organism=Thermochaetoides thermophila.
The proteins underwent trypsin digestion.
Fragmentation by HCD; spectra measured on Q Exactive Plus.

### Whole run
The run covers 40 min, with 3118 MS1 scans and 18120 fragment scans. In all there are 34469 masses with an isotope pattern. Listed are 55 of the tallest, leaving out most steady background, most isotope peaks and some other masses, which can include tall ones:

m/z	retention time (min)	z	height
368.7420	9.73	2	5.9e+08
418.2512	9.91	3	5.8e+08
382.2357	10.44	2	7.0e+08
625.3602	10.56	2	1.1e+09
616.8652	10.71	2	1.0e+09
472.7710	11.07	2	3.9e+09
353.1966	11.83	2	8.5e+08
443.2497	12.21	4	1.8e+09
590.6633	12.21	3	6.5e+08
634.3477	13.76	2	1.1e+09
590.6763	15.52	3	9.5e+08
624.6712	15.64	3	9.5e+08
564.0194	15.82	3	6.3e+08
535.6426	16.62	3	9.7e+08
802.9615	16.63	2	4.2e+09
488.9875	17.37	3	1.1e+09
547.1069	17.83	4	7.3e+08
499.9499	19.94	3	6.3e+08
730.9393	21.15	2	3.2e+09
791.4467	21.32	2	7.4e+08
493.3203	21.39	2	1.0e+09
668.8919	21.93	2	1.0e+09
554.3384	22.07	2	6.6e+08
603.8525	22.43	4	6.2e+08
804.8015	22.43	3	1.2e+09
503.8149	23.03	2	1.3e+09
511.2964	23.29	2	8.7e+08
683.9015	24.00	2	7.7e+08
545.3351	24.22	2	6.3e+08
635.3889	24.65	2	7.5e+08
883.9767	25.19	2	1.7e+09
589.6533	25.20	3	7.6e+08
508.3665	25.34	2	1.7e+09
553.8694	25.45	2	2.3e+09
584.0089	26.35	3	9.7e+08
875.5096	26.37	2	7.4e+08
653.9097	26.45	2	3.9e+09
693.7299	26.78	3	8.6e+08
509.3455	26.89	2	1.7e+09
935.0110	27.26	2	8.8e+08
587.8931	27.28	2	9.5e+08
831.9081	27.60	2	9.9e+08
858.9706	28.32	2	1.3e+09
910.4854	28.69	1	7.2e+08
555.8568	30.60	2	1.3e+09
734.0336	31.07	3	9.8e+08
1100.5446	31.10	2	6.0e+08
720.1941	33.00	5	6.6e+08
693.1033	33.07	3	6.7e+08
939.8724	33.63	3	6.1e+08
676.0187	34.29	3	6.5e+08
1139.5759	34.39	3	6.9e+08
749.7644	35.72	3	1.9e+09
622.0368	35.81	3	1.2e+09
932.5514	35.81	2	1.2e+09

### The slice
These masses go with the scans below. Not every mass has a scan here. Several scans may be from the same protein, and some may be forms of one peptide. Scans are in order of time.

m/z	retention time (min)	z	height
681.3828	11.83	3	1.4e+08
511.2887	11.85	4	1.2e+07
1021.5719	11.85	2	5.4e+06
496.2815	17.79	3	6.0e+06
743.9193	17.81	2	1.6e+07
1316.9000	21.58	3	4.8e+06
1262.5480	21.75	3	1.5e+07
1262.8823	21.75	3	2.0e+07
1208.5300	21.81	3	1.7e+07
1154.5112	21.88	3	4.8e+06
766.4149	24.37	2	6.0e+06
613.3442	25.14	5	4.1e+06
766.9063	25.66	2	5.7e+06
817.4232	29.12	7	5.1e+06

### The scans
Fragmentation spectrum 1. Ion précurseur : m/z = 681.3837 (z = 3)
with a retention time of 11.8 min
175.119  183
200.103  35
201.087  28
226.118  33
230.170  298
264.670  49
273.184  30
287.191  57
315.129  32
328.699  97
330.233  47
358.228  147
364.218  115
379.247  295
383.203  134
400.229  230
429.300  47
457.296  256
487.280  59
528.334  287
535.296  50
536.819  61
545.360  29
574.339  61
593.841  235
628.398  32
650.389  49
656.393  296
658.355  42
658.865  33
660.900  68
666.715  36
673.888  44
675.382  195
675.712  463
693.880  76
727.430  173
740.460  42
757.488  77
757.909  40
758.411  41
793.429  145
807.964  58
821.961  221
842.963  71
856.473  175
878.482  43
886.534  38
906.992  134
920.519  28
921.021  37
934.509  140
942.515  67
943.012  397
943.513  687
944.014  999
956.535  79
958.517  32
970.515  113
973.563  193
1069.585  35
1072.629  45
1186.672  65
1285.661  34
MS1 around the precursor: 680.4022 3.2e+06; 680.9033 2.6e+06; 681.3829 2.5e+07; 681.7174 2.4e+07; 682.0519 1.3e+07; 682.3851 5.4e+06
Assigned peaks:
- 675.712: p-NH3+++
- 230.170: whole tag
- 656.393: b5
- 379.247: y4++
- 528.334: b4
- 457.296: b3
- 593.841: y8++
- 400.229: y3
- 821.961: b12++
- 675.382: p-H2O+++
- 973.563: y6
- 175.119: y1
- 856.473: b7
- 727.430: b6
- 358.228: b2
- 793.429: y12++
- 934.509: b14++
- 383.203: y3-NH3
- 970.515: b8
- 956.535: y6-NH3
- 757.488: y4
- 693.880: y10++
- 842.963: y13++
- 942.515: a8
- 1186.672: y8
- 574.339: internal SEK[TMT6plex]
- 536.819: y7++
- 487.280: y6++
- 287.191: b1
- 429.300: a3
- 330.233: a2
- 1072.629: y7
- 878.482: y14++
- 740.460: y4-NH3
- 758.411: y11++ M+1
- 757.909: y11++
- 886.534: y5
- 1069.585: b9
- 200.103: internal AQ
- 1285.661: b11
- 226.118: internal PQ
- 628.398: a5
- 315.129: internal AEN
- 201.087: internal AE
Candidate: [TMT6plex]-GAVAQAENVSEK[TMT6plex]PQR [99%]
Source protein: Uncharacterized protein (CTHT_0003710, G0RZP6, Chaetomium thermophilum)

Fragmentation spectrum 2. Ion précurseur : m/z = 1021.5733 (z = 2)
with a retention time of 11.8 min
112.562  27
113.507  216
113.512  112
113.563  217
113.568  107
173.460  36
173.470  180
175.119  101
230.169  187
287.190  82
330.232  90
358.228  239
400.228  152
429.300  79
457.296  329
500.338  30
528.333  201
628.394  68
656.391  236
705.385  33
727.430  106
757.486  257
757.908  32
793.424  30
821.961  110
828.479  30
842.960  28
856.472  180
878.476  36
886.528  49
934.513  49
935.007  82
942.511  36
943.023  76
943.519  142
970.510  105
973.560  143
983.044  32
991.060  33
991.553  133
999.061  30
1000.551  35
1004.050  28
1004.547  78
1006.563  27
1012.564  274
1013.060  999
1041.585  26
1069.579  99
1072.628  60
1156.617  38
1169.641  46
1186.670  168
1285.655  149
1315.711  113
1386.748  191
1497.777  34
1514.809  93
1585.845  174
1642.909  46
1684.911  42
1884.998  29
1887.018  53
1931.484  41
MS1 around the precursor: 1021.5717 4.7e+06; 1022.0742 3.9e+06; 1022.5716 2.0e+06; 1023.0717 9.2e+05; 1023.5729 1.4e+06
Same neutral mass as scan 1, at another charge and at about the same time. Shared peaks include scan 1's y5, y6, y7, y8, y11++, y12++, y13++ and y14++.
Assigned peaks:
- 1013.060: p-NH3++
- 457.296: b3
- 1012.564: p-H2O++
- 757.486: y4
- 358.228: b2
- 656.391: b5
- 528.333: b4
- 1386.748: y10
- 230.169: whole tag
- 856.472: b7
- 1585.845: y12
- 1186.670: y8
- 400.228: y3
- 1285.655: b11
- 973.560: y6
- 1315.711: y9
- 821.961: b12++
- 727.430: b6
- 970.510: b8
- 175.119: y1
- 1069.579: b9
- 1514.809: y11
- 330.232: a2
- 287.190: b1
- 935.007: b14++ M+1
- 429.300: a3
- 628.394: a5
- 1072.628: y7
- 886.528: y5
- 934.513: b14++
- 1642.909: b12
- 1169.641: y8-NH3
- 1684.911: y13
- 1156.617: b10
- 942.511: a8
- 878.476: y14++
- 1497.777: y11-NH3
- 757.908: y11++
- 793.424: y12++
- 500.338: a4
- 828.479: a7
- 842.960: y13++
- 1041.585: a9
Candidate: [TMT6plex]-GAVAQAENVSEK[TMT6plex]PQR [99%]
Source protein: Uncharacterized protein (CTHT_0003710, G0RZP6, Chaetomium thermophilum)

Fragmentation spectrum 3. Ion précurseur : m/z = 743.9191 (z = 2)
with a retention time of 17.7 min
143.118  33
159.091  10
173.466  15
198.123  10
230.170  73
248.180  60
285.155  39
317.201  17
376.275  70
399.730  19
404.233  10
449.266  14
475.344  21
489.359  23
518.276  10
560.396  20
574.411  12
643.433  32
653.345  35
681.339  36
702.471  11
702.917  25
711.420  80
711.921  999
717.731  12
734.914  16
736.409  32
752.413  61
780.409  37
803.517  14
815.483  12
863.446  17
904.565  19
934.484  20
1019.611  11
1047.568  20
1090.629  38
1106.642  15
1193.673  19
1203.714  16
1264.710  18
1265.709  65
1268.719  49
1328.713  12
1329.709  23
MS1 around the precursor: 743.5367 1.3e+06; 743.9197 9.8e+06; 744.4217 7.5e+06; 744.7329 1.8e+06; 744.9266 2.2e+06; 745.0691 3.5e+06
Assigned peaks:
- 711.921: p-CH4SO++
- 230.170: whole tag
- 376.275: y1
- 752.413: a6
- 780.409: b6
- 681.339: b5
- 653.345: a5
- 643.433: y4-CH4SO
- 489.359: y2
- 1047.568: b9-CH4SO
- 934.484: b8-CH4SO
- 560.396: y3
- 317.201: b1
- 863.446: b7-CH4SO
- 734.914: p-H2O++
- 1106.642: y9-CH4SO
- 1019.611: y8-CH4SO
- 518.276: b4
- 404.233: b2
Candidate: [TMT6plex]-SSGGYVM[Oxidation]ALK[TMT6plex] [90%]
Source protein: Isocitrate dehydrogenase [NADP] (CTHT_0046180, G0S9K2, Chaetomium thermophilum)

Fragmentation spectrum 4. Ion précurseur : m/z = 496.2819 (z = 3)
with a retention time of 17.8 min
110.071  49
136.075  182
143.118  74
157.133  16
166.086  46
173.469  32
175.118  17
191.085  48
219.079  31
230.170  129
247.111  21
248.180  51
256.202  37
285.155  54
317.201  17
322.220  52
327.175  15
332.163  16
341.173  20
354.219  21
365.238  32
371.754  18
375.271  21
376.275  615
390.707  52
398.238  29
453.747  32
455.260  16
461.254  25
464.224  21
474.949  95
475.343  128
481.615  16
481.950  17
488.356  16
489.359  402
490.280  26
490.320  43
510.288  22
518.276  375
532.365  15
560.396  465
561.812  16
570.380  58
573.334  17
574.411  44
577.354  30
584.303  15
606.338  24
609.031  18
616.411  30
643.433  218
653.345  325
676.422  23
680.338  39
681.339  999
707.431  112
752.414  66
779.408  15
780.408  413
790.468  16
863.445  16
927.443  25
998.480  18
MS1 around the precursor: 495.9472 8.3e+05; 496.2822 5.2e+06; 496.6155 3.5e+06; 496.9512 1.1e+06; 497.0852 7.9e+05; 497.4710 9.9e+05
Same neutral mass as scan 3, in a different charge state and at about the same time. The peaks in common include that scan's b1, b4, b5, b6, y1, y2 and y3.
Assigned peaks:
- 681.339: b5
- 376.275: y1
- 560.396: y3
- 780.408: b6
- 489.359: y2
- 518.276: b4
- 653.345: a5
- 643.433: y4-CH4SO
- 136.075: imm. Y
- 230.170: whole tag
- 707.431: y4
- 474.949: p-CH4SO+++
- 752.414: a6
- 322.220: y4-CH4SO++
- 191.085: internal M[Oxidation]A-CO
- 219.079: internal M[Oxidation]A
- 490.280: p-H2O+++
- 927.443: b7
- 461.254: b3
- 354.219: y4++
- 247.111: internal VM[Oxidation]
- 998.480: b8
- 317.201: b1
- 863.445: b7-CH4SO
- 332.163: internal M[Oxidation]AL
Candidate: [TMT6plex]-SSGGYVM[Oxidation]ALK[TMT6plex] [99%]
Source protein: Isocitrate dehydrogenase [NADP] (CTHT_0046180, G0S9K2, Chaetomium thermophilum)

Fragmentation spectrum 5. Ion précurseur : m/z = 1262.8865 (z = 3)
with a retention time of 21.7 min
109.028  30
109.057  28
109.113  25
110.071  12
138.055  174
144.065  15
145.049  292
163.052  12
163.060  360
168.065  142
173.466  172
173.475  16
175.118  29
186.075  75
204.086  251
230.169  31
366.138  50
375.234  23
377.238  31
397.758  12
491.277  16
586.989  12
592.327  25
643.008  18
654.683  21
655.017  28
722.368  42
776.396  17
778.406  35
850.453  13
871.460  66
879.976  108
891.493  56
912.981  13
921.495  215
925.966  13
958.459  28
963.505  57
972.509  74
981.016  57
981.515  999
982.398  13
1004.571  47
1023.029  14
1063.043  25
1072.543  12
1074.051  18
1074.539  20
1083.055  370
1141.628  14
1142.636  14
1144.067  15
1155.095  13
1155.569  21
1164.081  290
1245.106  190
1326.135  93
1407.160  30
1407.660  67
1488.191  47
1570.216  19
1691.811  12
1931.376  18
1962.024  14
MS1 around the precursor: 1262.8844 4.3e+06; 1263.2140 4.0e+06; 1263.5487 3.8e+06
Assigned peaks:
- 981.515: Y1++
- 1083.055: Y2++
- 1164.081: Y3++
- 204.086: oxonium HexNAc
- 1245.106: Y4++
- 138.055: oxonium HexNAc fragment
- 168.065: oxonium HexNAc-2H2O
- 879.976: Y0++
- 1326.135: Y5++
- 186.075: oxonium HexNAc-H2O
- 891.493: b5
- 366.138: oxonium HexHexNAc
- 1004.571: b6
- 722.368: Y2+++
- 778.406: b4
- 377.238: b1
- 230.169: whole tag
- 175.118: y1
- 655.017: Y1+++ M+1
- 592.327: b3
- 375.234: y3
- 654.683: Y1+++
- 776.396: Y3+++
- 491.277: b2
- 144.065: oxonium HexNAc fragment
- 1962.024: Y1
- 1142.636: b7 M+1
- 1141.628: b7
- 850.453: y7-H2O
- 586.989: Y0+++
- 110.071: imm. H
Candidate: [TMT6plex]-FNTWLLHN[Glycan:HexNAc2Hex10]ETVR as its M+1 isotope [90%]
Source protein: Uncharacterized protein (CTHT_0003710, G0RZP6, Chaetomium thermophilum)

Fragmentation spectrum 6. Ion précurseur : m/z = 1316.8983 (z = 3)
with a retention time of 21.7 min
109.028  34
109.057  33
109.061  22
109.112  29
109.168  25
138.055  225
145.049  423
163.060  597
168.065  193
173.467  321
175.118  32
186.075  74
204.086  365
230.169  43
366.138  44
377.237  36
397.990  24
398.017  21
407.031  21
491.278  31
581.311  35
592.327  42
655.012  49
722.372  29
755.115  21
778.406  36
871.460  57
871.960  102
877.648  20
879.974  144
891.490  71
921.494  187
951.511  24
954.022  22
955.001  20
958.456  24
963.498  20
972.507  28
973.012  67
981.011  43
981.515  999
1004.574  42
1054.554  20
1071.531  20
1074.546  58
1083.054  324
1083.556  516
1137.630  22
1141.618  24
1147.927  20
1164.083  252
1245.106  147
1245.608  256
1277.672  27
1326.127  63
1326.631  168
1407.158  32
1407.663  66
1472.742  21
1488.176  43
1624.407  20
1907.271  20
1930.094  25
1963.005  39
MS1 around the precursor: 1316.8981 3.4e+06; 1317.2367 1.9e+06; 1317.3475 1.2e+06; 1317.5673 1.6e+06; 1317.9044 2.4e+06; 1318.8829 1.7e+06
Assigned peaks:
- 981.515: Y1++
- 1083.556: Y2++ M+1
- 204.086: oxonium HexNAc
- 1083.054: Y2++
- 1245.608: Y4++ M+1
- 1164.083: Y3++
- 138.055: oxonium HexNAc fragment
- 168.065: oxonium HexNAc-2H2O
- 1326.631: Y5++ M+1
- 1245.106: Y4++
- 879.974: Y0++
- 186.075: oxonium HexNAc-H2O
- 891.490: b5
- 1326.127: Y5++
- 366.138: oxonium HexHexNAc
- 230.169: whole tag
- 1004.574: b6
- 592.327: b3
- 377.237: b1
- 778.406: b4
- 175.118: y1
- 491.278: b2
- 722.372: Y2+++
Candidate: [TMT6plex]-FNTWLLHNETVR plus an N-glycan near 2189 Da; its composition is open, taking the precursor as the M+1 isotope peak [90%]
Source protein: Uncharacterized protein (CTHT_0003710, G0RZP6, Chaetomium thermophilum)

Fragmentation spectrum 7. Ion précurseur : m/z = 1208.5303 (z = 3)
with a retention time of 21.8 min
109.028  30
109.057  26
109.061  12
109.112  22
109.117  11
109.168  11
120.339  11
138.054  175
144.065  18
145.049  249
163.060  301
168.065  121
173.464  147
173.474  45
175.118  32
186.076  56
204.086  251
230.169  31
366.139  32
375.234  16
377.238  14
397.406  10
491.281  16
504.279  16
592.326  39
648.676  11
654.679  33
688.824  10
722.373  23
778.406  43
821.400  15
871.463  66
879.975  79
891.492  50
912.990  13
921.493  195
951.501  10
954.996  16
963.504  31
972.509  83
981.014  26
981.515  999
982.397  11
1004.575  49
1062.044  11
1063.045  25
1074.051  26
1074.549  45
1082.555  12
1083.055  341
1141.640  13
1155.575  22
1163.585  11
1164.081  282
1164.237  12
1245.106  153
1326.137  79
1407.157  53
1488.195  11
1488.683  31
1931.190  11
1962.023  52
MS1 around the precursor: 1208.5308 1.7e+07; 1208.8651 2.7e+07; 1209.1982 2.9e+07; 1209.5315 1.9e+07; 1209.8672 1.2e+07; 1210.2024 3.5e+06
Assigned peaks:
- 981.515: Y1++
- 1083.055: Y2++
- 1164.081: Y3++
- 204.086: oxonium HexNAc
- 138.054: oxonium HexNAc fragment
- 1245.106: Y4++
- 168.065: oxonium HexNAc-2H2O
- 879.975: Y0++
- 1326.137: Y5++
- 186.076: oxonium HexNAc-H2O
- 1962.023: Y1
- 891.492: b5
- 1004.575: b6
- 778.406: b4
- 592.326: b3
- 654.679: Y1+++
- 366.139: oxonium HexHexNAc
- 175.118: y1
- 230.169: whole tag
- 722.373: Y2+++
- 144.065: oxonium HexNAc fragment
- 504.279: y4
- 375.234: y3
- 491.281: b2
- 377.238: b1
- 1141.640: b7
Candidate: [TMT6plex]-FNTWLLHN[Glycan:HexNAc2Hex9]ETVR [90%]
Source protein: Uncharacterized protein (CTHT_0003710, G0RZP6, Chaetomium thermophilum)

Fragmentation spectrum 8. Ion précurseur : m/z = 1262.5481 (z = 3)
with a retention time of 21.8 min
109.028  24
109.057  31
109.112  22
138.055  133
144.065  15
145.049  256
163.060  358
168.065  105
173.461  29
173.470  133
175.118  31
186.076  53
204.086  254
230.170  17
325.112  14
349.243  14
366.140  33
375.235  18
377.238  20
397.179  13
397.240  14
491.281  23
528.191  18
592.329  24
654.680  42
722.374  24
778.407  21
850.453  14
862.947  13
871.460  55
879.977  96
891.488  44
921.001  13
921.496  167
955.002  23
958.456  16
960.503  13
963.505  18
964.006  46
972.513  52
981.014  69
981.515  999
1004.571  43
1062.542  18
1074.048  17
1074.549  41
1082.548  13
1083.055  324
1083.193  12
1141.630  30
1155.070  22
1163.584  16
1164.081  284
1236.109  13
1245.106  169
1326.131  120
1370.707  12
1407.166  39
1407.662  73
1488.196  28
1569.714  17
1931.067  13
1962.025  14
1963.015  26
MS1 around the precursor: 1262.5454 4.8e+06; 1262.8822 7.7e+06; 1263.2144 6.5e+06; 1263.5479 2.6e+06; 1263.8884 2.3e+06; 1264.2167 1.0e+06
Assigned peaks:
- 981.515: Y1++
- 1083.055: Y2++
- 1164.081: Y3++
- 204.086: oxonium HexNAc
- 1245.106: Y4++
- 138.055: oxonium HexNAc fragment
- 1326.131: Y5++
- 168.065: oxonium HexNAc-2H2O
- 879.977: Y0++
- 186.076: oxonium HexNAc-H2O
- 891.488: b5
- 1004.571: b6
- 654.680: Y1+++
- 366.140: oxonium HexHexNAc
- 175.118: y1
- 1141.630: b7
- 1963.015: Y1 M+1
- 592.329: b3
- 722.374: Y2+++
- 491.281: b2
- 778.407: b4
- 377.238: b1
- 375.235: y3
- 528.191: oxonium Hex2HexNAc
- 230.170: whole tag
- 144.065: oxonium HexNAc fragment
- 1962.025: Y1
- 850.453: y7-H2O
- 349.243: a1
Candidate: [TMT6plex]-FNTWLLHN[Glycan:HexNAc2Hex10]ETVR [90%]
Source protein: Uncharacterized protein (CTHT_0003710, G0RZP6, Chaetomium thermophilum)

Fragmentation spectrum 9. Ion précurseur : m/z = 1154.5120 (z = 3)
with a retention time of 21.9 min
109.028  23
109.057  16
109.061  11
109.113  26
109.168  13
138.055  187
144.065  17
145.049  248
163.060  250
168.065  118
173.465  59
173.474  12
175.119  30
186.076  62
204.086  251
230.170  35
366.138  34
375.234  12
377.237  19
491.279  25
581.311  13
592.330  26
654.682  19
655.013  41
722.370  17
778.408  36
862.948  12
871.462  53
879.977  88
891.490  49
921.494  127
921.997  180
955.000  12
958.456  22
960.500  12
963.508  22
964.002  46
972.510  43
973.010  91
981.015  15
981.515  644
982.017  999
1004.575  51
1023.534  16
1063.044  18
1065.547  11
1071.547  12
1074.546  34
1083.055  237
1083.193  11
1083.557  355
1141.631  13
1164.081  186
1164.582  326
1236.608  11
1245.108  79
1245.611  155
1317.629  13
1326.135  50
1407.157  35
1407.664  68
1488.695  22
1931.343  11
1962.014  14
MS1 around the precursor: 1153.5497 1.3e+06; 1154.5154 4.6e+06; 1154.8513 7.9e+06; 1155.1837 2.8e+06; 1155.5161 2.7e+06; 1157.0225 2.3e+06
Assigned peaks:
- 982.017: Y1++ M+1
- 981.515: Y1++
- 1083.557: Y2++ M+1
- 1164.582: Y3++ M+1
- 204.086: oxonium HexNAc
- 1083.055: Y2++
- 138.055: oxonium HexNAc fragment
- 1164.081: Y3++
- 1245.611: Y4++ M+1
- 168.065: oxonium HexNAc-2H2O
- 879.977: Y0++
- 1245.108: Y4++
- 186.076: oxonium HexNAc-H2O
- 1004.575: b6
- 1326.135: Y5++
- 891.490: b5
- 655.013: Y1+++ M+1
- 778.408: b4
- 230.170: whole tag
- 366.138: oxonium HexHexNAc
- 175.119: y1
- 592.330: b3
- 491.279: b2
- 654.682: Y1+++
- 377.237: b1
- 722.370: Y2+++
- 144.065: oxonium HexNAc fragment
- 1962.014: Y1
- 1141.631: b7
- 375.234: y3
Candidate: [TMT6plex]-FNTWLLHN[Glycan:HexNAc2Hex8]ETVR [90%]
Source protein: Uncharacterized protein (CTHT_0003710, G0RZP6, Chaetomium thermophilum)

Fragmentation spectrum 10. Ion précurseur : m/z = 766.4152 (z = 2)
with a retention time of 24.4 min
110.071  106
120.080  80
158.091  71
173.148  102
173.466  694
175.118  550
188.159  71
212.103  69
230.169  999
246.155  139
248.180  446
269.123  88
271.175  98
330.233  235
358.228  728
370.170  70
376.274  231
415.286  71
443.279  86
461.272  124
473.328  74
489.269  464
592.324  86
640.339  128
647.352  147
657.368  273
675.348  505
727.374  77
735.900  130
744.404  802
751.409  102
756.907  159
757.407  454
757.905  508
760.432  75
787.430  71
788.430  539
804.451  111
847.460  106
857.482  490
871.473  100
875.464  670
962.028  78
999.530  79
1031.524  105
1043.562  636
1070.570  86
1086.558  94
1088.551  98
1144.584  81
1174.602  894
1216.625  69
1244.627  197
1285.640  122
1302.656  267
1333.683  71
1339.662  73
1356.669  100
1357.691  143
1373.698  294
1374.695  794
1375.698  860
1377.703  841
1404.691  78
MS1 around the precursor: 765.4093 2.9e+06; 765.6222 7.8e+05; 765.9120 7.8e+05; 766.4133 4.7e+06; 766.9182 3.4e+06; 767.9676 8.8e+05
Assigned peaks:
- 230.169: whole tag
- 1174.602: y10
- 744.404: y7
- 358.228: b1
- 875.464: b5
- 1043.562: y9
- 175.118: y1
- 788.430: b4
- 757.905: p-NH3++
- 675.348: b3
- 857.482: y8
- 489.269: b2
- 757.407: p-H2O++
- 657.368: y6
- 330.233: a1
- 1244.627: b9
- 647.352: a3
- 640.339: y6-NH3
- 461.272: a2
- 271.175: y2-NH3
- 1086.558: b7
- 269.123: internal PNG
- 727.374: y7-NH3
- 760.432: a4
- 158.091: y1-NH3
- 370.170: internal PNGT
- 1216.625: a9
- 212.103: internal PN
Candidate: [TMT6plex]-QMWLSPNGTIR [99%]
Source protein: Isocitrate dehydrogenase [NADP] (CTHT_0046180, G0S9K2, Chaetomium thermophilum)

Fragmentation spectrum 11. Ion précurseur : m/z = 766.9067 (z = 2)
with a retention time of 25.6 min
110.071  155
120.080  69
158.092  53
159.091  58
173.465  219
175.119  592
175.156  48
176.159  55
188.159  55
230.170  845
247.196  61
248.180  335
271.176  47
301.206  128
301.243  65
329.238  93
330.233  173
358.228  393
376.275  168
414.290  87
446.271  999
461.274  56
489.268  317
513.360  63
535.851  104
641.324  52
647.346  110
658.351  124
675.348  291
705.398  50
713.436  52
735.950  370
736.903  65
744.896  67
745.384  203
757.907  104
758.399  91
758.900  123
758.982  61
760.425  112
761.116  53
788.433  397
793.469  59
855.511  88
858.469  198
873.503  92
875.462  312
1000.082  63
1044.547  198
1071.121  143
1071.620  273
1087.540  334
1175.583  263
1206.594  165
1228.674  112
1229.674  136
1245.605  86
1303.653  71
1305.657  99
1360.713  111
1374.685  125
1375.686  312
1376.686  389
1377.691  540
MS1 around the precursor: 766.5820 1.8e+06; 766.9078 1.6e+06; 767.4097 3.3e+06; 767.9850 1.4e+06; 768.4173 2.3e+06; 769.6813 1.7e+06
Relative to scan 10, the neutral mass is about 0.98 Da heavier. Recurring here: scan 10's b1, b2, b3, b4, b5 and y1. Shifted by that mass: that scan's b7 to 1087.540, b9 to 1245.605, y6 to 658.351, y7 to 745.384, y8 to 858.469.
Assigned peaks:
- 446.271: y4
- 230.170: whole tag
- 175.119: y1
- 788.433: b4
- 358.228: b1
- 1087.540: b7
- 489.268: b2
- 875.462: b5
- 675.348: b3
- 1175.583: y10
- 745.384: y7
- 858.469: y8
- 1044.547: y9
- 330.233: a1
- 658.351: y6
- 758.900: p-NH3++ M+1
- 647.346: a3
- 757.907: p-H2O++
- 758.399: p-NH3++
- 1245.605: b9
- 159.091: imm. W
- 461.274: a2
- 158.092: y1-NH3
- 641.324: y6-NH3
- 271.176: y2-NH3
Candidate: [TMT6plex]-QMWLSPN[Deamidated]GTIR [99%]
Source protein: Isocitrate dehydrogenase [NADP] (CTHT_0046180, G0S9K2, Chaetomium thermophilum)

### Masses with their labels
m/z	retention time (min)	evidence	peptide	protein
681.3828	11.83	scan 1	[TMT6plex]-GAVAQAENVSEK[TMT6plex]PQR	Uncharacterized protein (G0RZP6)
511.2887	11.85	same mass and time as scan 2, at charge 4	[TMT6plex]-GAVAQAENVSEK[TMT6plex]PQR	Uncharacterized protein (G0RZP6)
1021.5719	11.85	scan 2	[TMT6plex]-GAVAQAENVSEK[TMT6plex]PQR	Uncharacterized protein (G0RZP6)
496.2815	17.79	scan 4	[TMT6plex]-SSGGYVM[Oxidation]ALK[TMT6plex]	Isocitrate dehydrogenase [NADP] (G0S9K2)
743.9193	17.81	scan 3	[TMT6plex]-SSGGYVM[Oxidation]ALK[TMT6plex]	Isocitrate dehydrogenase [NADP] (G0S9K2)
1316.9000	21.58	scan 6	[TMT6plex]-FNTWLLHNETVR with an N-glycan of about 2189 Da, composition not settled, taking the precursor as the M+1 isotope peak	Uncharacterized protein (G0RZP6)
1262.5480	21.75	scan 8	[TMT6plex]-FNTWLLHN[Glycan:HexNAc2Hex10]ETVR	Uncharacterized protein (G0RZP6)
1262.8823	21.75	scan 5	[TMT6plex]-FNTWLLHN[Glycan:HexNAc2Hex10]ETVR as its M+1 isotope	Uncharacterized protein (G0RZP6)
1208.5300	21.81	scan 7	[TMT6plex]-FNTWLLHN[Glycan:HexNAc2Hex9]ETVR	Uncharacterized protein (G0RZP6)
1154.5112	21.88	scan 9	[TMT6plex]-FNTWLLHN[Glycan:HexNAc2Hex8]ETVR	Uncharacterized protein (G0RZP6)
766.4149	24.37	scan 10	[TMT6plex]-QMWLSPNGTIR	Isocitrate dehydrogenase [NADP] (G0S9K2)
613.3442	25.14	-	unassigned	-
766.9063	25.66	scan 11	[TMT6plex]-QMWLSPN[Deamidated]GTIR	Isocitrate dehydrogenase [NADP] (G0S9K2)
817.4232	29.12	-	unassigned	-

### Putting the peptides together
- Scans 1, 2, 5, 6, 7, 8 and 9: 2 peptides of Uncharacterized protein (CTHT_0003710, G0RZP6, Chaetomium thermophilum). These scans cover residues 7-21 and 153-164 of its 344 residues.
- Scans 3, 4, 10 and 11: 2 peptides of Isocitrate dehydrogenase [NADP] (CTHT_0046180, G0S9K2, Chaetomium thermophilum). These scans cover residues 159-169 and 329-338 of its 482 residues.